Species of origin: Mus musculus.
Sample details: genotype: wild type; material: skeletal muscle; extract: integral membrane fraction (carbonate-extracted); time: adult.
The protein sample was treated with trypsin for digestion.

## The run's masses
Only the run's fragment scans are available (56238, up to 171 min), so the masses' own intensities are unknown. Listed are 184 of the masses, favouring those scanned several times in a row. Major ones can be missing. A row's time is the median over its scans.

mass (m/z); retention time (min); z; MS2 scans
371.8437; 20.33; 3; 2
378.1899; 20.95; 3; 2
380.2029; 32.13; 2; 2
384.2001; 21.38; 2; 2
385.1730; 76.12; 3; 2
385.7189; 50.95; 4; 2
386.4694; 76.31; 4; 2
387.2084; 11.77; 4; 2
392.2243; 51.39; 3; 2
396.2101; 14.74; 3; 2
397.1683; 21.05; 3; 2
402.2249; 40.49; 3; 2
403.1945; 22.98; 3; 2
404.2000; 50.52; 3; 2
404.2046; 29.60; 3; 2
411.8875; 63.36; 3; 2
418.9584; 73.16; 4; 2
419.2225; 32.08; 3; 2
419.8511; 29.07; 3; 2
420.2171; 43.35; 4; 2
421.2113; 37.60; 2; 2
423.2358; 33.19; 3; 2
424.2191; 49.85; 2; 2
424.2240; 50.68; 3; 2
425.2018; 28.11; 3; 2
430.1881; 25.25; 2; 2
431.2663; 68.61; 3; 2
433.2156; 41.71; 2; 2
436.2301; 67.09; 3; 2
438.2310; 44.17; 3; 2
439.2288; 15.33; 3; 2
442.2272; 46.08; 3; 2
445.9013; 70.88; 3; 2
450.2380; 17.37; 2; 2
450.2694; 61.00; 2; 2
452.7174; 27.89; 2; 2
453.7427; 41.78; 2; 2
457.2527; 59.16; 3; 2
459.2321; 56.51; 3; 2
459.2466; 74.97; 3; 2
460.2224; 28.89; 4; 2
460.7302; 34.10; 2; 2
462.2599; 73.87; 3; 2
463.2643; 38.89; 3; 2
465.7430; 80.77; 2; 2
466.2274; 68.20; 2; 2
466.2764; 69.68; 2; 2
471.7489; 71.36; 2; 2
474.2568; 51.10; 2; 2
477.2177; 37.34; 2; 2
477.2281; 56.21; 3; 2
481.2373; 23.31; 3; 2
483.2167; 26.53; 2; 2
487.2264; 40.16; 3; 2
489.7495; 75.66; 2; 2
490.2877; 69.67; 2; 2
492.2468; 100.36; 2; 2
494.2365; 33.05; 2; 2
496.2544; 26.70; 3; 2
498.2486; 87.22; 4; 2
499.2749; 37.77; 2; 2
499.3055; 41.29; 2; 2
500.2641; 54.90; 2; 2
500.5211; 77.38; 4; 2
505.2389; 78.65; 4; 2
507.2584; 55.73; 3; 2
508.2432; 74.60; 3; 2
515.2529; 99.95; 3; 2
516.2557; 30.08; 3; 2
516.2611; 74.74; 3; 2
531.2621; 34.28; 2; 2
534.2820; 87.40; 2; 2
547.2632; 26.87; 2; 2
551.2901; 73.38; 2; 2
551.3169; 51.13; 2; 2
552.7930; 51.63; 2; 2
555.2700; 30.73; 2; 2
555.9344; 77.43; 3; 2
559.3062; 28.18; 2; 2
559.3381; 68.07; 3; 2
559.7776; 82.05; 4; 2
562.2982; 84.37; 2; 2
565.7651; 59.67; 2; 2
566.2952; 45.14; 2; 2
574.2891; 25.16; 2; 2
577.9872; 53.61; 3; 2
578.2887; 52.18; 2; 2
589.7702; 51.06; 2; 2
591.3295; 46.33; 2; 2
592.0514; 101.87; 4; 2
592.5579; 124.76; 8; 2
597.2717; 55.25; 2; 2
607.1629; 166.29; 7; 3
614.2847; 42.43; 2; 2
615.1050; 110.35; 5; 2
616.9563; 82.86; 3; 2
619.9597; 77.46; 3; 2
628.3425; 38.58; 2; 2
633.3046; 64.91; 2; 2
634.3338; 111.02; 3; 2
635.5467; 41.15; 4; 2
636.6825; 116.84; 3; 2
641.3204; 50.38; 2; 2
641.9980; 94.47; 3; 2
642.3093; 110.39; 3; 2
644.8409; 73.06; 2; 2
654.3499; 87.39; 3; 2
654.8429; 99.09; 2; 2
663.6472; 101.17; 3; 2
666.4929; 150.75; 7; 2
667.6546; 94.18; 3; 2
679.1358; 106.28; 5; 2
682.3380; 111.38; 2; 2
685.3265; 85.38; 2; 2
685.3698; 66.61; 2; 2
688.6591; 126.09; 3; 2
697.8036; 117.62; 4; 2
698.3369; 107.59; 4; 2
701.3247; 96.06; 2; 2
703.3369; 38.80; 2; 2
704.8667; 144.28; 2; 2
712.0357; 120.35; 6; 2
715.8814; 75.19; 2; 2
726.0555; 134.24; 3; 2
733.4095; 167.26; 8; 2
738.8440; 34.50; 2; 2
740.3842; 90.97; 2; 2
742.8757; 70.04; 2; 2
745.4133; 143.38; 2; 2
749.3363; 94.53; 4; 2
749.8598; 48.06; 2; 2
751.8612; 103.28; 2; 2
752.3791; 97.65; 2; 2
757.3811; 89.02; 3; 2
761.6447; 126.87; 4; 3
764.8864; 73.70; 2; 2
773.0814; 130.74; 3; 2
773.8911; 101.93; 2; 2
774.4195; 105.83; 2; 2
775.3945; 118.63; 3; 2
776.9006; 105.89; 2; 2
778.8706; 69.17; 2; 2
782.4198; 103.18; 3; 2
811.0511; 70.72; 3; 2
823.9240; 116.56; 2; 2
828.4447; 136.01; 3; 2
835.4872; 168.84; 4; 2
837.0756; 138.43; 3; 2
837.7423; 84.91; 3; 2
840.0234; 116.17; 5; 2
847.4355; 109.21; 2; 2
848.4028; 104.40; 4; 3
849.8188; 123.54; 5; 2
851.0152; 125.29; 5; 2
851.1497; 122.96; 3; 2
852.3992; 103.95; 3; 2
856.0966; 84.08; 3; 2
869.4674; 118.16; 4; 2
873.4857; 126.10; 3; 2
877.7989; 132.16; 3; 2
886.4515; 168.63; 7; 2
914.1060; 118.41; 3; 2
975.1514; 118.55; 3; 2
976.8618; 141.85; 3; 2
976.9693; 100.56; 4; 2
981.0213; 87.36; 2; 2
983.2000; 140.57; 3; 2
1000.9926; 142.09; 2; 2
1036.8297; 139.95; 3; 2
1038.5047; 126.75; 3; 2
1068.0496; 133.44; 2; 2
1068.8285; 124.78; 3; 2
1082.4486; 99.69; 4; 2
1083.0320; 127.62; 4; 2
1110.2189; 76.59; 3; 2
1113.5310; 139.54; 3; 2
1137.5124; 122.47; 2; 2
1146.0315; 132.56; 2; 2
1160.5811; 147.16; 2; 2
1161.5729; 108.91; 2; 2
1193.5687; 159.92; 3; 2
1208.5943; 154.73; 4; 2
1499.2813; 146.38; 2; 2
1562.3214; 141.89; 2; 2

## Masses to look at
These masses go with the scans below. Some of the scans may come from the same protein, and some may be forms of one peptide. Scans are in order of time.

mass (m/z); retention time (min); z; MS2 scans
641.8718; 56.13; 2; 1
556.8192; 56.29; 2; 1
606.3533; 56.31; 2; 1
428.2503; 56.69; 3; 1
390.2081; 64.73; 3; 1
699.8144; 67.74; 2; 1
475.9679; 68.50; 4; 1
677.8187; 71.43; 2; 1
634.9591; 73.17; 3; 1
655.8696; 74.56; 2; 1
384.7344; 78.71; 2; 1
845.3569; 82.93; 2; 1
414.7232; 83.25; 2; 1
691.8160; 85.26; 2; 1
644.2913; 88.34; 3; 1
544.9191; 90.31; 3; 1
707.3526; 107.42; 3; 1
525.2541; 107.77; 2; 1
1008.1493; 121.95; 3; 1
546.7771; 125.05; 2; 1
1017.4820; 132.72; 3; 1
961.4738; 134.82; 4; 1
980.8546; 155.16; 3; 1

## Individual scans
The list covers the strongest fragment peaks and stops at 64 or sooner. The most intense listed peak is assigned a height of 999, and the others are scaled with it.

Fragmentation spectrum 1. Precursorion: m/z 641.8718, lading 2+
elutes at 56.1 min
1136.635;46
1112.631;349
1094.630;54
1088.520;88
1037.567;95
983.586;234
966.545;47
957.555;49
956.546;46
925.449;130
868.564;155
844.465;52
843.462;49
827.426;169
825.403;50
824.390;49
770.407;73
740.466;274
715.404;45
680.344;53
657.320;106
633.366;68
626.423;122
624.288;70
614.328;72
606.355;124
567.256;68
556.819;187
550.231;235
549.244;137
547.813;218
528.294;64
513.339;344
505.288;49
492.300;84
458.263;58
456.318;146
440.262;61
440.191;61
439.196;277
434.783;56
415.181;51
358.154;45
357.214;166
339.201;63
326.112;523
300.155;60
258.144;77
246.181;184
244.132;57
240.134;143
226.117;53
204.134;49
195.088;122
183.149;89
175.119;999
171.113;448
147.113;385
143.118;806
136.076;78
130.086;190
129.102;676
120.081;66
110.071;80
Peak annotations: 147.113 [y1 +K], 246.181 [y2 +V], 456.318 [y4 +PL], 513.339 [y5 +G], 626.423 [y6 +I], 740.466 [y7 +N], 868.564 [y8 +K], 434.783 [y8++], 983.586 [y9 +D], 492.300 [y9++], 1112.631 [y10 +E], 556.819 [y10++], 606.355 [y11++ +V], 171.113 [b2 +AV], 300.155 [b3 +E], 415.181 [b4 +D], 657.320 [b6 +KN], 770.407 [b7 +I], 827.426 [b8 +G], 1037.567 [b10 +PL], 1136.635 [b11 +V], 129.102 [y1-H2O], 130.086 [y1-NH3], 1094.630 [y10-H2O], 547.813 [y10-H2O++], 143.118 [a2]
Best candidate: AVEDKNIGPLVK
Confidence: near certain
From: NADH-ubiquinone oxidoreductase 75 kDa subunit, mitochondrial (Ndufs1, Q91VD9)

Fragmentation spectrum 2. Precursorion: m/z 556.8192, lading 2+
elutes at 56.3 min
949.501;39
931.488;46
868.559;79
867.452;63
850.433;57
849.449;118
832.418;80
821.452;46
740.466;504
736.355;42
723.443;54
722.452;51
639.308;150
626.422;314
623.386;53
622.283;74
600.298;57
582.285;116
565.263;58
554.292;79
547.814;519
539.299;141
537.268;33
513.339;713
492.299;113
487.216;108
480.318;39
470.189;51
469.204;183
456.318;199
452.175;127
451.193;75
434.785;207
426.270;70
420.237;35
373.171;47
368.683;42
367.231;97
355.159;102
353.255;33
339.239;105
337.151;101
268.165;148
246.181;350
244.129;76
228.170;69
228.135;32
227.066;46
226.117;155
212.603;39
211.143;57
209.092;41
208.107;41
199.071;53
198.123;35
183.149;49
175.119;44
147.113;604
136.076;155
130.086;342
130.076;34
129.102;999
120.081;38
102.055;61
Against scan 1, this peptide measures about 170.11 Da lighter. Shared peaks include scan 1's y2, y4, y5, y6, y7, y8, y8++ and y9++. Moved by the same mass: that scan's b6 to 487.216 (b4 here), b7 to 600.298 (b5 here), b10 to 867.452 (b8 here).
Peak annotations: 147.113 [y1 +K], 246.181 [y2 +V], 456.318 [y4 +PL], 513.339 [y5 +G], 626.422 [y6 +I], 740.466 [y7 +N], 868.559 [y8 +K], 434.785 [y8++], 492.299 [y9++ +D], 373.171 [b3 +EDK], 487.216 [b4 +N], 600.298 [b5 +I], 867.452 [b8 +GPL], 129.102 [y1-H2O], 130.086 [y1-NH3], 228.170 [y2-H2O], 723.443 [y7-NH3], 426.270 [y8-NH3++], 227.066 [b2-H2O], 355.159 [b3-H2O], 469.204 [b4-H2O], 470.189 [b4-NH3], 582.285 [b5-H2O], 639.308 [b6-H2O], 736.355 [b7-H2O], 368.683 [b7-H2O++], 849.449 [b8-H2O], 850.433 [b8-NH3], 949.501 [b9-NH3], 102.055 [a1], 547.814 [parent-H2O++], 183.149 [int. PL-CO], 211.143 [int. PL], 228.135 [int. NI], 244.129 [int. DK], 268.165 [int. IGP], 367.231 [int. GPLV]
Best candidate: EDKNIGPLVK
Confidence: near certain
From: NADH-ubiquinone oxidoreductase 75 kDa subunit, mitochondrial (Ndufs1, Q91VD9)

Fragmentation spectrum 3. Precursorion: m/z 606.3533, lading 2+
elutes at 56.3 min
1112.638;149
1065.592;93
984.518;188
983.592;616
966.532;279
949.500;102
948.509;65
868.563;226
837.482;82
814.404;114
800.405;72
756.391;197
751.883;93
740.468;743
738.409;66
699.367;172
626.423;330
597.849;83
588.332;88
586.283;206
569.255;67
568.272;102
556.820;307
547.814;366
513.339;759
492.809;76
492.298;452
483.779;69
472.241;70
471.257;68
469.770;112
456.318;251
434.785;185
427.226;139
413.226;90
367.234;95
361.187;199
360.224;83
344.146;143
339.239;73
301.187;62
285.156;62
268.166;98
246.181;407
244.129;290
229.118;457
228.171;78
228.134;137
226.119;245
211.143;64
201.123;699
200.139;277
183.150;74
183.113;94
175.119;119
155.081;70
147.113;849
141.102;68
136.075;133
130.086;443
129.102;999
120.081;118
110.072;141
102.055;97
Compared with scan 1, this peptide measures about 71.04 Da lighter. Recurring here: scan 1's y6, y7, y8, y8++, y9, y9++, y10 and y10++. Shifted by that mass: scan 1's b3 to 229.118 (b2 here), b4 to 344.146 (b3 here), b6 to 586.283 (b5 here), b7 to 699.367 (b6 here), b8 to 756.391 (b7 here).
Peak annotations: 147.113 [y1 +K], 246.181 [y2 +V], 456.318 [y4 +PL], 513.339 [y5 +G], 626.423 [y6 +I], 740.468 [y7 +N], 868.563 [y8 +K], 434.785 [y8++], 983.592 [y9 +D], 492.298 [y9++], 1112.638 [y10 +E], 556.820 [y10++], 229.118 [b2 +VE], 344.146 [b3 +D], 472.241 [b4 +K], 586.283 [b5 +N], 699.367 [b6 +I], 756.391 [b7 +G], 427.226 [b8++ +P], 966.532 [b9 +L], 1065.592 [b10 +V], 129.102 [y1-H2O], 130.086 [y1-NH3], 228.171 [y2-H2O], 547.814 [y10-H2O++], 568.272 [b5-H2O], 569.255 [b5-NH3], 948.509 [b9-H2O], 949.500 [b9-NH3], 201.123 [a2], 155.081 [int. GP], 183.150 [int. PL-CO], 200.139 [int. NI-CO], 211.143 [int. PL], 228.134 [int. NI], 244.129 [int. DK], 268.166 [int. IGP], 285.156 [int. NIG], 367.234 [int. GPLV], 471.257 [int. DKNI], 102.055 [imm(E)]
Best candidate: VEDKNIGPLVK
Confidence: near certain
From: NADH-ubiquinone oxidoreductase 75 kDa subunit, mitochondrial (Ndufs1, Q91VD9)

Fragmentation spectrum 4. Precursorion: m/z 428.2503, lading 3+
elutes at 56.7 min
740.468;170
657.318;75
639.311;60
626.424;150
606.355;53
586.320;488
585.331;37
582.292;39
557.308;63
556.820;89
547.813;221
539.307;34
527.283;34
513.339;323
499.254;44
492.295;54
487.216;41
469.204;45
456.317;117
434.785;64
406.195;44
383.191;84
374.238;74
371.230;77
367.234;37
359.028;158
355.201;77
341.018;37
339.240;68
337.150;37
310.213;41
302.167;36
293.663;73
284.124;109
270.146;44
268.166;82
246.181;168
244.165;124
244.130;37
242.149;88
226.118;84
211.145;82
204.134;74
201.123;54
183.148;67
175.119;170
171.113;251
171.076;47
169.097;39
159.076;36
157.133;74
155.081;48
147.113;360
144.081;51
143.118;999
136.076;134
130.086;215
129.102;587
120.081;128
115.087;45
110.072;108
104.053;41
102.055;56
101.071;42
The same neutral mass as scan 1, in a different charge state. Shared peaks include scan 1's y4, y5, y6, y7, y8++, y9++, y10++ and y11++.
Peak annotations: 147.113 [y1 +K], 246.181 [y2 +V], 456.317 [y4 +PL], 513.339 [y5 +G], 626.424 [y6 +I], 740.468 [y7 +N], 434.785 [y8++ +K], 492.295 [y9++ +D], 556.820 [y10++ +E], 606.355 [y11++ +V], 171.113 [b2 +AV], 657.318 [b6], 129.102 [y1-H2O], 130.086 [y1-NH3], 547.813 [y10-H2O++], 639.311 [b6-H2O], 143.118 [a2], 155.081 [int. GP], 183.148 [int. PL-CO], 211.145 [int. PL], 244.130 [int. DK], 268.166 [int. IGP], 310.213 [int. PLV], 367.234 [int. GPLV], 487.216 [int. EDKN], 102.055 [imm(E)]
Best candidate: AVEDKNIGPLVK
Confidence: near certain
From: NADH-ubiquinone oxidoreductase 75 kDa subunit, mitochondrial (Ndufs1, Q91VD9)

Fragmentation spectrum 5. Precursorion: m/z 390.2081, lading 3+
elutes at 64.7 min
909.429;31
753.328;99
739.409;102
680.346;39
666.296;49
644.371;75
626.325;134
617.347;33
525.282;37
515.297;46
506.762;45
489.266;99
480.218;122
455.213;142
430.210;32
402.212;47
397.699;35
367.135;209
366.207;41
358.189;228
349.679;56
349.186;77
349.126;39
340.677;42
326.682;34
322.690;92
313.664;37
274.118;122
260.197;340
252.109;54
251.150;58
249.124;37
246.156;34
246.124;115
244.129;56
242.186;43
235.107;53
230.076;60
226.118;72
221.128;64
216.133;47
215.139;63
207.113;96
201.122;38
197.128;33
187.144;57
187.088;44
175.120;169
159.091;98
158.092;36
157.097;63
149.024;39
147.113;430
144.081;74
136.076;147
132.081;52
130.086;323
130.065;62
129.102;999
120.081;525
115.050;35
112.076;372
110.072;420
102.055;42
Peak annotations: 147.113 [y1 +K], 260.197 [y2 +L], 489.266 [y4 +ND], 626.325 [y5 +H], 313.664 [y5++], 739.409 [y6 +L], 506.762 [y8++ +SW], 157.097 [b1 +[+27.9949]-K], 244.129 [b2 +S], 430.210 [b3 +W], 680.346 [b5 +LH], 340.677 [b5++], 397.699 [b6++ +N], 909.429 [b7 +D], 455.213 [b7++], 130.086 [y1-NH3], 242.186 [y2-H2O], 226.118 [b2-H2O], 525.282 [b4-H2O], 129.102 [a1], 216.133 [a2], 402.212 [a3], 230.076 [int. ND], 246.124 [int. SW-CO], 251.150 [int. LH], 252.109 [int. HN], 274.118 [int. SW], 367.135 [int. HND], 480.218 [int. LHND], 110.072 [imm(H)], 159.091 [imm(W)]
Best candidate: [+27.9949]-KSWLHNDLK
Confidence: very likely
From: NADH-ubiquinone oxidoreductase 75 kDa subunit, mitochondrial (Ndufs1, Q91VD9)

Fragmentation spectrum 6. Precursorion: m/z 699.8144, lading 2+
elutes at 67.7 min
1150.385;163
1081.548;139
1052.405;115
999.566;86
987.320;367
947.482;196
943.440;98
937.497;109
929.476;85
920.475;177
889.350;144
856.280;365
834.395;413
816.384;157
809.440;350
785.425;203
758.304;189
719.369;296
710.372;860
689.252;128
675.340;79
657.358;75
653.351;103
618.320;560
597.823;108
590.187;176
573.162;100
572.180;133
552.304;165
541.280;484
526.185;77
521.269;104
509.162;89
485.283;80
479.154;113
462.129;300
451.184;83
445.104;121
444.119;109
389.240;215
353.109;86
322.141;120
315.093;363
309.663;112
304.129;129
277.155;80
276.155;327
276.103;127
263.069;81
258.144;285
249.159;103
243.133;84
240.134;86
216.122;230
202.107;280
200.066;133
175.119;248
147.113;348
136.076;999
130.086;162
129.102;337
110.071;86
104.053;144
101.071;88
Peak annotations: 147.113 [y1 +K], 276.155 [y2 +E], 389.240 [y3 +I], 552.304 [y4 +Y], 653.351 [y5 +T], 710.372 [y6 +G], 809.440 [y7 +V], 937.497 [y8 +Q], 200.066 [b2 +[+27.9949]-GN], 315.093 [b3 +D], 462.129 [b4 +M[+15.9949]], 590.187 [b5 +Q], 689.252 [b6 +V], 129.102 [y1-H2O], 130.086 [y1-NH3], 258.144 [y2-H2O], 920.475 [y8-NH3], 444.119 [b4-H2O], 445.104 [b4-NH3], 526.185 [b5-CH4SO], 572.180 [b5-H2O], 573.162 [b5-NH3], 243.133 [int. IE], 249.159 [int. YI-CO], 263.069 [int. DM[+15.9949]], 276.103 [int. M[+15.9949]Q], 277.155 [int. YI], 304.129 [int. GTY-H2O], 322.141 [int. GTY], 101.071 [imm(Q)], 104.053 [imm(M)], 136.076 [imm(Y)]
Best candidate: [+27.9949]-GNDM[+15.9949]QVGTYIEK
Confidence: likely
From: NADH-ubiquinone oxidoreductase 75 kDa subunit, mitochondrial (Ndufs1, Q91VD9), if the peptide is right

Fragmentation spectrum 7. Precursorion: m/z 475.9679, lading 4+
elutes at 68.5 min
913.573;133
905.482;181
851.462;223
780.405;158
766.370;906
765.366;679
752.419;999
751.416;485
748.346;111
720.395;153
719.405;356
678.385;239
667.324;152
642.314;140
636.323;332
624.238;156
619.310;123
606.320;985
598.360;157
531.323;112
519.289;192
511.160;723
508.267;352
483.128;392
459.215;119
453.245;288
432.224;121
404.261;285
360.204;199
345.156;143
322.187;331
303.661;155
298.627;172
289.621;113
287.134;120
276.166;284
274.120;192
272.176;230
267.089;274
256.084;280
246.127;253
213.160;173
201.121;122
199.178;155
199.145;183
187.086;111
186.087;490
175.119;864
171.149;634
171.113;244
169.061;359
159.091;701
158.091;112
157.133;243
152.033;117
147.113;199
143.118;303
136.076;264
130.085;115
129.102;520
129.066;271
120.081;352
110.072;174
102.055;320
Peak annotations: 175.119 [y1 +R], 276.166 [y2 +T], 404.261 [y3 +K], 519.289 [y4 +D], 606.320 [y5 +S], 303.661 [y5++], 719.405 [y6 +I], 360.204 [y6++], 905.482 [y7 +W], 453.245 [y7++], 511.160 [b4], 256.084 [b4++], 624.238 [b5 +I], 158.091 [y1-NH3], 267.089 [b2-H2O], 102.055 [imm(E)], 110.072 [imm(H)], 159.091 [imm(W)]
Best candidate: M[+15.9949]HED[-18.0106]INEEWISDKTR
Confidence: likely
Lower-ranked matches: M[+15.9949]HE[-18.0106]DINEEWISDKTR (long shot)
These differ only in where the modification sits.
From: NADH-ubiquinone oxidoreductase 75 kDa subunit, mitochondrial (Ndufs1, Q91VD9)

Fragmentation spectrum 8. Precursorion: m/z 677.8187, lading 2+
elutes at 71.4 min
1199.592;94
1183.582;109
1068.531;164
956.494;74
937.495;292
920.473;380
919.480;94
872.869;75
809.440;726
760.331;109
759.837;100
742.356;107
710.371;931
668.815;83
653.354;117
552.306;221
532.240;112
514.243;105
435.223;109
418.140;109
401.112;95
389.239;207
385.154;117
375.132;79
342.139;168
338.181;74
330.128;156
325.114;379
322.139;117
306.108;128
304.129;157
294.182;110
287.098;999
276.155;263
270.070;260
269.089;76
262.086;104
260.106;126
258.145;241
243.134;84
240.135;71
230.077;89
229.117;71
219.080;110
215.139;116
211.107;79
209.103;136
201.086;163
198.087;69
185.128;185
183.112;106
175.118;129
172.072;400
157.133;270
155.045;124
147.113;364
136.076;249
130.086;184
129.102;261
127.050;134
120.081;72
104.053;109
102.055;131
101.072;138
Peak annotations: 147.113 [y1 +K], 276.155 [y2 +E], 389.239 [y3 +I], 552.306 [y4 +Y], 653.354 [y5 +T], 710.371 [y6 +G], 809.440 [y7 +V], 937.495 [y8 +Q], 1068.531 [y9 +M], 172.072 [b2 +GN], 287.098 [b3 +D], 418.140 [b4 +M], 129.102 [y1-H2O], 130.086 [y1-NH3], 258.145 [y2-H2O], 919.480 [y8-H2O], 920.473 [y8-NH3], 155.045 [b2-NH3], 269.089 [b3-H2O], 270.070 [b3-NH3], 401.112 [b4-NH3], 668.815 [parent-H2O++], 215.139 [int. IE-CO], 230.077 [int. ND], 243.134 [int. IE], 260.106 [int. MQ], 304.129 [int. GTY-H2O], 322.139 [int. GTY], 375.132 [int. DMQ], 435.223 [int. GTYI], 101.072 [imm(Q)], 102.055 [imm(E)], 104.053 [imm(M)], 136.076 [imm(Y)]
Best candidate: GNDMQVGTYIEK
Confidence: near certain
From: NADH-ubiquinone oxidoreductase 75 kDa subunit, mitochondrial (Ndufs1, Q91VD9)

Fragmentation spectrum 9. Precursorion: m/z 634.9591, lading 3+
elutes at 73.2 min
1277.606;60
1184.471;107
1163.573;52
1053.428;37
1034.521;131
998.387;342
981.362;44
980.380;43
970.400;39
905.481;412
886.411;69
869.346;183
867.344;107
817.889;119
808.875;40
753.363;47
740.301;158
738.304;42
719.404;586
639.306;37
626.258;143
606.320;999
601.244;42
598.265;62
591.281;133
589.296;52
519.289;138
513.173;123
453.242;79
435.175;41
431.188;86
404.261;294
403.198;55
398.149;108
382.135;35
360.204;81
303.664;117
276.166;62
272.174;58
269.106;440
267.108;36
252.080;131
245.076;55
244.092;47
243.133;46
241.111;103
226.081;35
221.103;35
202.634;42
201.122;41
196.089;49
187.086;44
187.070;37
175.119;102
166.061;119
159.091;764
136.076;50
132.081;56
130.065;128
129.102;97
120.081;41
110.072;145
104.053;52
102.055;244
Peak annotations: 175.119 [y1 +R], 276.166 [y2 +T], 404.261 [y3 +K], 202.634 [y3++], 519.289 [y4 +D], 606.320 [y5 +S], 303.664 [y5++], 719.404 [y6 +I], 360.204 [y6++], 905.481 [y7 +W], 453.242 [y7++], 1034.521 [y8 +E], 1163.573 [y9 +E], 1277.606 [y10 +N], 639.306 [y10++], 753.363 [y12++ +DI], 817.889 [y13++ +E], 886.411 [y14++ +H], 591.281 [y14+++], 269.106 [b2 +MH], 398.149 [b3 +E], 513.173 [b4 +D], 626.258 [b5 +I], 740.301 [b6 +N], 869.346 [b7 +E], 435.175 [b7++], 998.387 [b8 +E], 1184.471 [b9 +W], 589.296 [y5-NH3], 808.875 [y13-H2O++], 980.380 [b8-H2O], 981.362 [b8-NH3], 241.111 [a2], 598.265 [a5], 201.122 [int. IS], 226.081 [int. NE-H2O], 244.092 [int. NE], 245.076 [int. ED], 267.108 [int. HE], 382.135 [int. HED], 102.055 [imm(E)], 104.053 [imm(M)], 110.072 [imm(H)], 159.091 [imm(W)]
Best candidate: MHEDINEEWISDKTR
Confidence: near certain
From: NADH-ubiquinone oxidoreductase 75 kDa subunit, mitochondrial (Ndufs1, Q91VD9)

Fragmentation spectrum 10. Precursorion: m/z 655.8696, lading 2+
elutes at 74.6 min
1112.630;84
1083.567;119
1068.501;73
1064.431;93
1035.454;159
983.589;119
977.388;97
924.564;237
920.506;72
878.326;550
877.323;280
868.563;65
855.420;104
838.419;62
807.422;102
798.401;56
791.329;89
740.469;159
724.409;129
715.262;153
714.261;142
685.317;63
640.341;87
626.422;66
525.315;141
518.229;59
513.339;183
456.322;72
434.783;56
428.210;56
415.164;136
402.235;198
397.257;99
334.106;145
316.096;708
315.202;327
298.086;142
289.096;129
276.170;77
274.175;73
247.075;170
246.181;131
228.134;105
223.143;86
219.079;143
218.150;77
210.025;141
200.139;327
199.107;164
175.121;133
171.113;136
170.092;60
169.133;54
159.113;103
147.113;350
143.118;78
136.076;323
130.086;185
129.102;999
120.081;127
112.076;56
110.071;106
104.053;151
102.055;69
Compared with scan 4, this peptide measures about 28.00 Da heavier. Recurring here: that scan's y1, y2, y4, y5, y6, y7 and y8++. Moved by the same mass: that scan's b2 to 199.107, b6 to 685.317.
Peak annotations: 147.113 [y1 +K], 246.181 [y2 +V], 456.322 [y4 +PL], 513.339 [y5 +G], 626.422 [y6 +I], 740.469 [y7 +N], 868.563 [y8 +K], 434.783 [y8++], 983.589 [y9 +D], 1112.630 [y10 +E], 199.107 [b2 +[+27.9949]-AV], 685.317 [b6], 798.401 [b7 +I], 855.420 [b8 +G], 428.210 [b8++], 129.102 [y1-H2O], 130.086 [y1-NH3], 171.113 [a2], 102.055 [imm(E)]
Best candidate: [+27.9949]-AVEDKNIGPLVK
Confidence: very likely
From: NADH-ubiquinone oxidoreductase 75 kDa subunit, mitochondrial (Ndufs1, Q91VD9)

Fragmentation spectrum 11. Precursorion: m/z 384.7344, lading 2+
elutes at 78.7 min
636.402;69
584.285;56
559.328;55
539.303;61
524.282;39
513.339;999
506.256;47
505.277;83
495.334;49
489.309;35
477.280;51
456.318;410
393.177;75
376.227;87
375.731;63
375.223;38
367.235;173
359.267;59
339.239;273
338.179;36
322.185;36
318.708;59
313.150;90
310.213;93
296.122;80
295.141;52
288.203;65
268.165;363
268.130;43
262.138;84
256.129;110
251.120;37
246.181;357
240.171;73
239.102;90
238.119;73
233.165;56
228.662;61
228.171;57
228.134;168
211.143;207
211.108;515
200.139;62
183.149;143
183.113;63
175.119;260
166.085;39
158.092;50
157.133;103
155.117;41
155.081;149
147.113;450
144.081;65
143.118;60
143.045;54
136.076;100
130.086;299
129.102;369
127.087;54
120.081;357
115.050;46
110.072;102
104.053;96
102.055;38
Against scan 10, this peptide measures about 542.27 Da lighter. Shared peaks include scan 10's y1, y2, y4 and y5. Shifted by that mass: scan 10's b6 to 143.045 (b1 here), b7 to 256.129 (b2 here), b8 to 313.150 (b3 here).
Peak annotations: 147.113 [y1 +K], 246.181 [y2 +V], 359.267 [y3 +L], 456.318 [y4 +P], 228.662 [y4++], 513.339 [y5 +G], 143.045 [b1 +[+27.9949]-N], 256.129 [b2 +I], 313.150 [b3 +G], 129.102 [y1-H2O], 130.086 [y1-NH3], 228.171 [y2-H2O], 238.119 [b2-H2O], 239.102 [b2-NH3], 295.141 [b3-H2O], 296.122 [b3-NH3], 393.177 [b4-NH3], 505.277 [b5-H2O], 506.256 [b5-NH3], 115.050 [a1], 228.134 [a2], 375.731 [parent-H2O++], 127.087 [int. GP-CO], 155.081 [int. GP], 183.149 [int. PL-CO], 211.143 [int. PL], 268.165 [int. IGP], 310.213 [int. PLV], 367.235 [int. GPLV]
Best candidate: [+27.9949]-NIGPLVK
Confidence: likely
From: NADH-ubiquinone oxidoreductase 75 kDa subunit, mitochondrial (Ndufs1, Q91VD9), if the peptide is right

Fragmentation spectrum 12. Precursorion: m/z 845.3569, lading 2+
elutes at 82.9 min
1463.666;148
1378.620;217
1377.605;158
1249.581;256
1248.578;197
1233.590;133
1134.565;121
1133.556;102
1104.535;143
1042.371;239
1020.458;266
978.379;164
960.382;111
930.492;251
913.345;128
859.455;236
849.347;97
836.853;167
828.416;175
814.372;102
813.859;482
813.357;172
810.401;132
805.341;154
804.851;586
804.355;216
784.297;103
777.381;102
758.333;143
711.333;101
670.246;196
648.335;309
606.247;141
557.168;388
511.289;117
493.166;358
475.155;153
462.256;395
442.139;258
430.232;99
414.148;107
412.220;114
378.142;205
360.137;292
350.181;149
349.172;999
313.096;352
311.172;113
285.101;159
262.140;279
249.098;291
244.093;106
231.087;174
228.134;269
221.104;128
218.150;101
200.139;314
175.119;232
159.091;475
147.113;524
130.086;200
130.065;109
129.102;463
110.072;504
Peak annotations: 147.113 [y1 +K], 262.140 [y2 +D], 349.172 [y3 +S], 462.256 [y4 +I], 648.335 [y5 +W], 777.381 [y6 +E], 1020.458 [y8 +NE], 1133.556 [y9 +I], 1248.578 [y10 +D], 1377.605 [y11 +E], 313.096 [b2 +[+27.9949]-M[+15.9949]H], 442.139 [b3 +E], 557.168 [b4 +D], 670.246 [b5 +I], 784.297 [b6 +N], 913.345 [b7 +E], 1042.371 [b8 +E], 129.102 [y1-H2O], 130.086 [y1-NH3], 249.098 [b2-CH4SO], 378.142 [b3-CH4SO], 493.166 [b4-CH4SO], 606.247 [b5-CH4SO], 978.379 [b8-CH4SO], 285.101 [a2], 414.148 [a3], 813.357 [parent-CH4SO++], 836.853 [parent-NH3++], 200.139 [int. IN-CO], 228.134 [int. IN], 244.093 [int. NE], 110.072 [imm(H)], 159.091 [imm(W)], 1134.565 [y9 isotope], 1249.581 [y10 isotope]
Best candidate: [+27.9949]-M[+15.9949]HEDINEEWISDK
Confidence: likely
Lower-ranked matches: [+27.9949]-MH[+15.9949]EDINEEWISDK (long shot)
These differ only in where the modification sits.
From: NADH-ubiquinone oxidoreductase 75 kDa subunit, mitochondrial (Ndufs1, Q91VD9)

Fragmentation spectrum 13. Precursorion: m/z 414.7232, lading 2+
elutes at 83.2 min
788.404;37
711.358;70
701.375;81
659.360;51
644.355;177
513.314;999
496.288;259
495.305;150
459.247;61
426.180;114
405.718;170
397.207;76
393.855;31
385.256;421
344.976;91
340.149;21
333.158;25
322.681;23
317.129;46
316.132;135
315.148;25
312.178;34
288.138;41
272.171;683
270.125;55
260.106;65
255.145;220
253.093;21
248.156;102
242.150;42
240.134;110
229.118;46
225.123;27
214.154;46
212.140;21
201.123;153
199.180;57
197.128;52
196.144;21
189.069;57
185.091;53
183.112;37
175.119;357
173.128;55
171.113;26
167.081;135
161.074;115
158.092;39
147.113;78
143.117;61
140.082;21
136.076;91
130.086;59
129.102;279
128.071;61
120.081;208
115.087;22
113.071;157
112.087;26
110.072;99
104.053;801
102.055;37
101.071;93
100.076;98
Peak annotations: 175.119 [y1 +R], 272.171 [y2 +P], 385.256 [y3 +I], 513.314 [y4 +Q], 644.355 [y5 +M], 322.681 [y5++], 701.375 [y6 +G], 128.071 [b1 +[+27.9949]-V], 185.091 [b2 +G], 316.132 [b3 +M], 158.092 [y1-NH3], 255.145 [y2-NH3], 495.305 [y4-H2O], 496.288 [y4-NH3], 167.081 [b2-H2O], 426.180 [b4-H2O], 100.076 [a1], 288.138 [a3], 405.718 [parent-H2O++], 161.074 [int. GM-CO], 189.069 [int. GM], 214.154 [int. QI-CO], 242.150 [int. QI], 260.106 [int. MQ], 317.129 [int. GMQ], 101.071 [imm(Q)], 104.053 [imm(M)], 112.087 [imm(R-NH3)]
Best candidate: [+27.9949]-VGMQIPR
Confidence: very likely
From: NADH-ubiquinone oxidoreductase 75 kDa subunit, mitochondrial (Ndufs1, Q91VD9)

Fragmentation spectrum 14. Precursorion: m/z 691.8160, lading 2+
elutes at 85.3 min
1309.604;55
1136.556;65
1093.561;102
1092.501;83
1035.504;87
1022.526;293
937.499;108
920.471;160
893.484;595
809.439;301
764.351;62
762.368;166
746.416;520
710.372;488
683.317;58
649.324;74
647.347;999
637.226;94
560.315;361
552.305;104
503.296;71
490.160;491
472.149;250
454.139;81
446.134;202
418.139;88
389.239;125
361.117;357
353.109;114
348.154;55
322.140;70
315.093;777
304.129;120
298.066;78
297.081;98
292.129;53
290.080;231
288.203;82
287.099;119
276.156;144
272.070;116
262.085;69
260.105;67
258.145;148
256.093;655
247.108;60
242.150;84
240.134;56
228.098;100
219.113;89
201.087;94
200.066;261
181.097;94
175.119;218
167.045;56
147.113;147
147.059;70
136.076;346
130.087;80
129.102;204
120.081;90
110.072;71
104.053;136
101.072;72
Relative to scan 8, the neutral mass is about 27.99 Da heavier. Recurring here: that scan's y1, y2, y3, y4, y6, y7 and y8. Shifted by that mass: scan 8's b2 to 200.066, b3 to 315.093, b4 to 446.134.
Peak annotations: 147.113 [y1 +K], 276.156 [y2 +E], 389.239 [y3 +I], 552.305 [y4 +Y], 710.372 [y6 +GT], 809.439 [y7 +V], 937.499 [y8 +Q], 200.066 [b2 +[+27.9949]-GN], 315.093 [b3 +D], 446.134 [b4 +M], 129.102 [y1-H2O], 130.087 [y1-NH3], 258.145 [y2-H2O], 920.471 [y8-NH3], 297.081 [b3-H2O], 298.066 [b3-NH3], 287.099 [a3], 418.139 [a4], 304.129 [int. GTY-H2O], 322.140 [int. GTY], 361.117 [int. NDM], 101.072 [imm(Q)], 104.053 [imm(M)], 136.076 [imm(Y)]
Best candidate: [+27.9949]-GNDMQVGTYIEK
Confidence: very likely
From: NADH-ubiquinone oxidoreductase 75 kDa subunit, mitochondrial (Ndufs1, Q91VD9)

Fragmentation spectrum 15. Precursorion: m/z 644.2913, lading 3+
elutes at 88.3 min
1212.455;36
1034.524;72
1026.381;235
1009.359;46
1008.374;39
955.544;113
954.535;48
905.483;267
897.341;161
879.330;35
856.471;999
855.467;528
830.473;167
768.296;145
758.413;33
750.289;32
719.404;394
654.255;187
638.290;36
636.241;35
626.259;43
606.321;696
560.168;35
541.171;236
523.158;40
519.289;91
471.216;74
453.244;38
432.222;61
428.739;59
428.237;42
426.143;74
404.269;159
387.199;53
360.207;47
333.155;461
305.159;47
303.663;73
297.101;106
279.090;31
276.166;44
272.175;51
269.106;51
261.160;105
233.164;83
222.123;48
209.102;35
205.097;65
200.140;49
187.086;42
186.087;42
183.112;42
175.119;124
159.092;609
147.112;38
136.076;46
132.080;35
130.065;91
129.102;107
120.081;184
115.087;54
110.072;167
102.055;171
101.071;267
Against scan 9, this peptide measures about 28.00 Da heavier. The peaks in common include that scan's y4, y5, y5++, y6, y6++, y7, y7++ and y8. Moved by the same mass: scan 9's b2 to 297.101, b3 to 426.143, b4 to 541.171, b5 to 654.255, b6 to 768.296.
Peak annotations: 175.119 [y1 +R], 276.166 [y2 +T], 519.289 [y4 +DK], 606.321 [y5 +S], 303.663 [y5++], 719.404 [y6 +I], 360.207 [y6++], 905.483 [y7 +W], 453.244 [y7++], 1034.524 [y8 +E], 297.101 [b2 +[+27.9949]-MH], 426.143 [b3 +E], 541.171 [b4 +D], 654.255 [b5 +I], 768.296 [b6 +N], 897.341 [b7 +E], 1026.381 [b8 +E], 1212.455 [b9 +W], 279.090 [b2-H2O], 523.158 [b4-H2O], 636.241 [b5-H2O], 750.289 [b6-H2O], 879.330 [b7-H2O], 1008.374 [b8-H2O], 1009.359 [b8-NH3], 269.106 [a2], 626.259 [a5], 638.290 [parent-H2O+++], 387.199 [int. WIS], 102.055 [imm(E)], 110.072 [imm(H)], 159.092 [imm(W)]
Best candidate: [+27.9949]-MHEDINEEWISDKTR
Confidence: very likely
From: NADH-ubiquinone oxidoreductase 75 kDa subunit, mitochondrial (Ndufs1, Q91VD9)

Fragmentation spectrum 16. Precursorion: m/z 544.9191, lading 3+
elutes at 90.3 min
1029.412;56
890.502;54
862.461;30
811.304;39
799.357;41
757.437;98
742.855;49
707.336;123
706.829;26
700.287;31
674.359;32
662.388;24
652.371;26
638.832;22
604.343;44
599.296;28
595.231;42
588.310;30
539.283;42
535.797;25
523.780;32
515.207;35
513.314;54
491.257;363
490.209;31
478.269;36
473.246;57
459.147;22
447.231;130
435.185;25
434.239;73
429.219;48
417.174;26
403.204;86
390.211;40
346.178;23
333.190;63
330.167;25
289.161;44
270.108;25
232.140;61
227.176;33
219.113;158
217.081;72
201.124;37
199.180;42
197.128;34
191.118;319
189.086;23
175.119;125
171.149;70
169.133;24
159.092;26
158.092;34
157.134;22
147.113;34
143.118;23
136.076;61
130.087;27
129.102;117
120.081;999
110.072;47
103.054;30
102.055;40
Peak annotations: 175.119 [y1 +R], 232.140 [y2 +G], 333.190 [y3 +T], 434.239 [y4 +T], 491.257 [y5 +G], 604.343 [y6 +L], 219.113 [b2 +FA], 459.147 [b4 +SE[+23.9581]], 700.287 [b7 +IAG], 799.357 [b8 +V], 1029.412 [b10 +DD], 158.092 [y1-NH3], 473.246 [y5-H2O], 191.118 [a2], 120.081 [imm(F)]
Best candidate: FASEIAGVDDLGTTGR, carrying an aluminium ion in place of three protons (+23.958 Da) at an undetermined site
Confidence: very likely
From: NADH-ubiquinone oxidoreductase 75 kDa subunit, mitochondrial (Ndufs1, Q91VD9)

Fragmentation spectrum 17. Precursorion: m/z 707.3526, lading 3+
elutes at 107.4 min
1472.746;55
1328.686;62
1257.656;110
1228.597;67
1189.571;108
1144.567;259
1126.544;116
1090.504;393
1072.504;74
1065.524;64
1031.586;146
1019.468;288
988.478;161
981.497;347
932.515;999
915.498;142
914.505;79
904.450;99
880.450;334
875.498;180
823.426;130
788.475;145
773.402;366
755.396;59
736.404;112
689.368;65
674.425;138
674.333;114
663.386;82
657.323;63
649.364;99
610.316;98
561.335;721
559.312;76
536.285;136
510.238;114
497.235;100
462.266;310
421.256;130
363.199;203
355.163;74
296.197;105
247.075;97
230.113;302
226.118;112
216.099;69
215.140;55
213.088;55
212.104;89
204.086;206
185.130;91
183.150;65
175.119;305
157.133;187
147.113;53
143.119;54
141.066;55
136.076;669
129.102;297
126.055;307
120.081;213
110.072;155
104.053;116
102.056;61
Peak annotations: none
Best candidate: unknown

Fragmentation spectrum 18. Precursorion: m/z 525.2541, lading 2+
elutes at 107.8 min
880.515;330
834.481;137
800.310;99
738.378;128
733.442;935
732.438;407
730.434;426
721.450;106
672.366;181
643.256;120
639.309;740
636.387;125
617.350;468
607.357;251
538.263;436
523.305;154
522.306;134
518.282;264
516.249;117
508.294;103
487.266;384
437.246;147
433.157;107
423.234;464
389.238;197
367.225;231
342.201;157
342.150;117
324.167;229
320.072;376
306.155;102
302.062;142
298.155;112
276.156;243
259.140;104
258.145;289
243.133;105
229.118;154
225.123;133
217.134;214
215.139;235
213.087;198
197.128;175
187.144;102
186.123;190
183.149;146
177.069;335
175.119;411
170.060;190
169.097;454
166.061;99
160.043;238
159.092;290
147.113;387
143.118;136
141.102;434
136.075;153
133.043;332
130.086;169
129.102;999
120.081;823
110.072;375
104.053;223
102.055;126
Peak annotations: 147.113 [y1 +K], 276.156 [y2 +E], 389.238 [y3 +I], 518.282 [y4 +E], 617.350 [y5 +V], 730.434 [y6 +L], 160.043 [b1 +[+27.9949]-M], 320.072 [b2 +C[+57.0215]], 433.157 [b3 +L], 129.102 [y1-H2O], 130.086 [y1-NH3], 258.145 [y2-H2O], 302.062 [b2-H2O], 643.256 [b5-H2O], 516.249 [parent-H2O++], 342.201 [int. LVE], 102.055 [imm(E)], 104.053 [imm(M)], 133.043 [imm(C(cam))]
Best candidate: [+27.9949]-MC[+57.0215]LVEIEK
Confidence: very likely
From: NADH-ubiquinone oxidoreductase 75 kDa subunit, mitochondrial (Ndufs1, Q91VD9)

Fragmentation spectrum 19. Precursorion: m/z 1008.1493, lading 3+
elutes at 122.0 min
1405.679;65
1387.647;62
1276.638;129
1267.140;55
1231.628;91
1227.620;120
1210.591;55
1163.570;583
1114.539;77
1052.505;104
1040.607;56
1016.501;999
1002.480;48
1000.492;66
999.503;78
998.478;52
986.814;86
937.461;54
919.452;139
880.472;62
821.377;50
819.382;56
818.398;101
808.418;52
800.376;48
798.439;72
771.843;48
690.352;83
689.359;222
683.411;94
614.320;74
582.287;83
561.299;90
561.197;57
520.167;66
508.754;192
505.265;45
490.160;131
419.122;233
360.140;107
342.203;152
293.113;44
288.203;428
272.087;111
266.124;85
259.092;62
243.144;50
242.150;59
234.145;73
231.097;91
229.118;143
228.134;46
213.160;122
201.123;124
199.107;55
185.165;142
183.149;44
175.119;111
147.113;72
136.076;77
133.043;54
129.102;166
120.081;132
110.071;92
Peak annotations: 175.119 [y1 +R], 288.203 [y2 +L], 561.299 [y5 +GTD], 689.359 [y7 +GA], 818.398 [y8 +E], 919.452 [y9 +T], 1016.501 [y10 +P], 508.754 [y10++], 1163.570 [y11 +F], 582.287 [y11++], 1276.638 [y12 +I], 1405.679 [y13 +E], 229.118 [b2 +DL], 342.203 [b3 +L], 683.411 [b6 +NKV], 798.439 [b7 +D], 1000.492 [b9 +SD], 1114.539 [b10 +N], 1227.620 [b11 +L], 614.320 [b11++], 1387.647 [b12 +C[+57.0215]], 1052.505 [b18++], 998.478 [y10-H2O], 1210.591 [b11-NH3], 201.123 [a2], 1002.480 [parent-NH3+++], 199.107 [int. PT], 228.134 [int. LN], 231.097 [int. TE], 243.144 [int. NK], 259.092 [int. EE], 360.140 [int. TEE], 520.167 [int. C[+57.0215]TEE], 120.081 [imm(F)], 133.043 [imm(C(cam))]
Best candidate: DLLNKVDSDNLC[+57.0215]TEEIFPTEGAGTDLR
Confidence: near certain
From: NADH-ubiquinone oxidoreductase 75 kDa subunit, mitochondrial (Ndufs1, Q91VD9)

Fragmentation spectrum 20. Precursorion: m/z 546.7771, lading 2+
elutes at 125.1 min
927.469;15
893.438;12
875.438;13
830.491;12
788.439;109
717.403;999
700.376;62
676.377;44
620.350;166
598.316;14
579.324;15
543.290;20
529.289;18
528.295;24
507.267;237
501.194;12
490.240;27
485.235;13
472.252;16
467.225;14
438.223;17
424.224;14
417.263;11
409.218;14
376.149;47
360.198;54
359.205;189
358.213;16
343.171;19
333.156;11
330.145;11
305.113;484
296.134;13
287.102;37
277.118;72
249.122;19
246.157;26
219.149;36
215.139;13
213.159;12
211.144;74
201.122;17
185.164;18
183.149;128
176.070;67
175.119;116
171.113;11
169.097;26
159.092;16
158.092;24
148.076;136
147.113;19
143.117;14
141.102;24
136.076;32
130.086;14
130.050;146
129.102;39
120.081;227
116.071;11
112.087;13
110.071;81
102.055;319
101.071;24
Peak annotations: 175.119 [y1 +R], 246.157 [y2 +A], 360.198 [y3 +N], 507.267 [y4 +F], 620.350 [y5 +L], 717.403 [y6 +P], 359.205 [y6++], 788.439 [y7 +A], 176.070 [b1 +[+27.9949]-F], 305.113 [b2 +E], 376.149 [b3 +A], 158.092 [y1-NH3], 343.171 [y3-NH3], 490.240 [y4-NH3], 700.376 [y6-NH3], 287.102 [b2-H2O], 148.076 [a1], 277.118 [a2], 141.102 [int. AP-CO], 169.097 [int. AP], 183.149 [int. PL-CO], 211.144 [int. PL], 333.156 [int. FNA], 358.213 [int. PLF], 472.252 [int. PLFN], 543.290 [int. PLFNA], 102.055 [imm(E)], 112.087 [imm(R-NH3)], 120.081 [imm(F)]
Best candidate: [+27.9949]-FEAPLFNAR
Confidence: very likely
From: NADH-ubiquinone oxidoreductase 75 kDa subunit, mitochondrial (Ndufs1, Q91VD9)

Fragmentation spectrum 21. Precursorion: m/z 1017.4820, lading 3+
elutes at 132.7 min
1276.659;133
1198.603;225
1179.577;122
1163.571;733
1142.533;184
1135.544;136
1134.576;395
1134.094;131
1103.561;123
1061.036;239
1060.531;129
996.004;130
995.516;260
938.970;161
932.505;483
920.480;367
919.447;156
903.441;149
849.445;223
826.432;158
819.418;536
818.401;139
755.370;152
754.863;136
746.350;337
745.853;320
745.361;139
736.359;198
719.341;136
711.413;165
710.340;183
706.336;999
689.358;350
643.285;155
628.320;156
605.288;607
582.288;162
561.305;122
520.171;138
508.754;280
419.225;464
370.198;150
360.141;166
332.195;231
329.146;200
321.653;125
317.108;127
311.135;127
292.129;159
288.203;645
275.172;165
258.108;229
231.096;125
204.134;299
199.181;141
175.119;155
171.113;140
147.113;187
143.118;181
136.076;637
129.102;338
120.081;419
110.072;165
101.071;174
Relative to scan 19, this peptide measures about 28.00 Da heavier. Shared peaks include scan 19's y5, y7, y8, y9, y10++, y11, y11++ and y12. Moved by the same mass: scan 19's b3 to 370.198, b7 to 826.432, b10 to 1142.533.
Peak annotations: 175.119 [y1 +R], 288.203 [y2 +L], 561.305 [y5 +GTD], 689.358 [y7 +GA], 818.401 [y8 +E], 919.447 [y9 +T], 508.754 [y10++ +P], 1163.571 [y11 +F], 582.288 [y11++], 1276.659 [y12 +I], 370.198 [b3 +[+27.9949]-DLL], 826.432 [b7], 1142.533 [b10 +SDN], 258.108 [int. EGA], 317.108 [int. SDN], 360.141 [int. TEE], 520.171 [int. C[+57.0215]TEE], 120.081 [imm(F)]
Best candidate: [+27.9949]-DLLNKVDSDNLC[+57.0215]TEEIFPTEGAGTDLR
Confidence: likely
From: NADH-ubiquinone oxidoreductase 75 kDa subunit, mitochondrial (Ndufs1, Q91VD9), if the peptide is right

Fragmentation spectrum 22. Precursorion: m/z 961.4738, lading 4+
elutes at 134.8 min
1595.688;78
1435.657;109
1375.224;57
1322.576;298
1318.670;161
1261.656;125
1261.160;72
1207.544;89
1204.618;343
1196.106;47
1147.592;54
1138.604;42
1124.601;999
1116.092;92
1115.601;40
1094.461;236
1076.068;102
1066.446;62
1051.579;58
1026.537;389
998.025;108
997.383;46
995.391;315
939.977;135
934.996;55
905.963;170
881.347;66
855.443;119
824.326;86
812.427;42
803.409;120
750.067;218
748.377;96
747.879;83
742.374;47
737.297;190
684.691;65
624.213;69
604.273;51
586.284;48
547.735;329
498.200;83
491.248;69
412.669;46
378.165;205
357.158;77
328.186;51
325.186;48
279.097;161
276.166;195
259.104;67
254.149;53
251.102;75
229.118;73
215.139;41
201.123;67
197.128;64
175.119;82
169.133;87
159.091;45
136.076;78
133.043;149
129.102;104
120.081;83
Peak annotations: 175.119 [y1 +R], 276.166 [y2 +T], 747.879 [y12++], 855.443 [y14++ +SK], 905.963 [y15++ +T], 998.025 [y17++ +AL], 1026.537 [y18++ +G], 684.691 [y18+++], 1076.068 [y19++ +V], 1124.601 [y20++ +P], 750.067 [y20+++], 1204.618 [y21++ +C[+57.0215]], 803.409 [y21+++], 1261.160 [y22++ +I], 1318.670 [y23++ +D], 1375.224 [y24++ +I], 624.213 [b5], 737.297 [b6 +L], 824.326 [b7 +S], 881.347 [b8 +G], 995.391 [b9 +N], 1094.461 [b10 +V], 1207.544 [b11 +I], 1322.576 [b12 +D], 1435.657 [b13 +I], 1595.688 [b14 +C[+57.0215]], 1115.601 [y20-H2O++], 1116.092 [y20-NH3++], 1196.106 [y21-NH3++], 169.133 [int. PV-CO], 197.128 [int. PV], 201.123 [int. LS], 215.139 [int. LT], 229.118 [int. ID], 254.149 [int. PVG], 259.104 [int. SGN], 325.186 [int. PVGA], 328.186 [int. VID], 357.158 [int. C[+57.0215]PV], 120.081 [imm(F)], 133.043 [imm(C(cam))], 136.076 [imm(Y)], 159.091 [imm(W)], 748.377 [y12++ isotope], 1261.656 [y22++ isotope]
Best candidate: M[+15.9949]FMS[-18.0106]ELSGNVIDIC[+57.0215]PVGALTSKPYAFTARPWETR
Confidence: long shot
Lower-ranked matches: M[+15.9949]FMSE[-18.0106]LSGNVIDIC[+57.0215]PVGALTSKPYAFTARPWETR (long shot); M[+15.9949]FMSELS[-18.0106]GNVIDIC[+57.0215]PVGALTSKPYAFTARPWETR (long shot)
These differ only in where the modification sits.
From: NADH-ubiquinone oxidoreductase 75 kDa subunit, mitochondrial (Ndufs1, Q91VD9), if the peptide is right

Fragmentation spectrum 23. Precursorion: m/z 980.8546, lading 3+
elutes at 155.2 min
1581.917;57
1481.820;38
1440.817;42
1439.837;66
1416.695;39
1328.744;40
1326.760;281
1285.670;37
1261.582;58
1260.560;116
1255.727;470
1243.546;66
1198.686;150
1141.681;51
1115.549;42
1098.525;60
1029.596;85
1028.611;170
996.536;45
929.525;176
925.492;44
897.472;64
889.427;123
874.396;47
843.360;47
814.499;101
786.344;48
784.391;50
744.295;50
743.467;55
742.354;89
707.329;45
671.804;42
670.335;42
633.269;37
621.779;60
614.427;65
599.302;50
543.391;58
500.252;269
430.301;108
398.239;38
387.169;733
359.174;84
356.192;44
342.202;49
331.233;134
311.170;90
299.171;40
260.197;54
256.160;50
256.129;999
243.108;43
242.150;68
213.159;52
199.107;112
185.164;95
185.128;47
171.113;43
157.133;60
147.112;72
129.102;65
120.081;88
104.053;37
Peak annotations: 147.112 [y1 +K], 260.197 [y2 +L], 331.233 [y3 +A], 430.301 [y4 +V], 543.391 [y5 +L], 614.427 [y6 +A], 743.467 [y7 +E], 814.499 [y8 +A], 929.525 [y9 +D], 1028.611 [y10 +V], 1141.681 [y11 +L], 1198.686 [y12 +G], 1255.727 [y13 +G], 1326.760 [y14 +A], 1439.837 [y15 +I], 1581.917 [y17 +AA], 199.107 [b2 +[+27.9949]-VA], 256.129 [b3 +G], 387.169 [b4 +M], 500.252 [b5 +L], 742.354 [b7 +QN], 889.427 [b8 +F], 1260.560 [b12], 129.102 [y1-H2O], 1243.546 [b12-NH3], 171.113 [a2], 359.174 [a4], 157.133 [int. AI-CO], 185.128 [int. AI], 185.164 [int. LV-CO], 213.159 [int. LV], 242.150 [int. LQ], 243.108 [int. QN], 299.171 [int. IAGG], 356.192 [int. LQN], 104.053 [imm(M)], 120.081 [imm(F)]
Best candidate: [+27.9949]-VAGMLQNFEGNAVAAIAGGLVDAEALVALK
Confidence: very likely
From: NADH-ubiquinone oxidoreductase 75 kDa subunit, mitochondrial (Ndufs1, Q91VD9)

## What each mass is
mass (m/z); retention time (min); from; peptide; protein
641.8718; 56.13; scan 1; AVEDKNIGPLVK; Ndufs1
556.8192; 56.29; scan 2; EDKNIGPLVK; Ndufs1
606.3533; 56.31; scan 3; VEDKNIGPLVK; Ndufs1
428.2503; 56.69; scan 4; AVEDKNIGPLVK; Ndufs1
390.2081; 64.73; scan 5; [+27.9949]-KSWLHNDLK; Ndufs1
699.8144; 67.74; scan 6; [+27.9949]-GNDM[+15.9949]QVGTYIEK (uncertain); Ndufs1, if the peptide is right
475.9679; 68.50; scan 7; M[+15.9949]HED[-18.0106]INEEWISDKTR (site uncertain); Ndufs1
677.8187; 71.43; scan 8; GNDMQVGTYIEK; Ndufs1
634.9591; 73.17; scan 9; MHEDINEEWISDKTR; Ndufs1
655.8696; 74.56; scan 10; [+27.9949]-AVEDKNIGPLVK; Ndufs1
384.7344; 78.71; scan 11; [+27.9949]-NIGPLVK (uncertain); Ndufs1, if the peptide is right
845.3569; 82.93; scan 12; [+27.9949]-M[+15.9949]HEDINEEWISDK (site uncertain); Ndufs1
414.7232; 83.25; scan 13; [+27.9949]-VGMQIPR; Ndufs1
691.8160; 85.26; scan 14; [+27.9949]-GNDMQVGTYIEK; Ndufs1
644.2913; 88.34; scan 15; [+27.9949]-MHEDINEEWISDKTR; Ndufs1
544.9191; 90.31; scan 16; FASEIAGVDDLGTTGR with an aluminium ion in place of three protons (+23.958 Da) (unlocalised); Ndufs1
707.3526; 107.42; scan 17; unknown; -
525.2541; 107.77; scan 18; [+27.9949]-MC[+57.0215]LVEIEK; Ndufs1
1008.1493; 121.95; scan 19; DLLNKVDSDNLC[+57.0215]TEEIFPTEGAGTDLR; Ndufs1
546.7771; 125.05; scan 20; [+27.9949]-FEAPLFNAR; Ndufs1
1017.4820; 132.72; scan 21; [+27.9949]-DLLNKVDSDNLC[+57.0215]TEEIFPTEGAGTDLR (uncertain); Ndufs1, if the peptide is right
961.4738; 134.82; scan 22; M[+15.9949]FMS[-18.0106]ELSGNVIDIC[+57.0215]PVGALTSKPYAFTARPWETR (only a guess); Ndufs1, if the peptide is right
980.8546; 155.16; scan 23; [+27.9949]-VAGMLQNFEGNAVAAIAGGLVDAEALVALK; Ndufs1

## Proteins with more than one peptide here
- Scans 1, 2, 3, 4, 5, 7, 8, 9, 10, 12, 13, 14, 15, 16, 18, 19, 20 and 23: 13 peptides of NADH-ubiquinone oxidoreductase 75 kDa subunit, mitochondrial (Ndufs1, Q91VD9). These scans cover residues 56-62, 77-84, 159-170, 185-212, 277-291, 326-382, 409-417 and 420-428 of its 727 residues. Scans 6, 11, 21 and 22 may belong here too.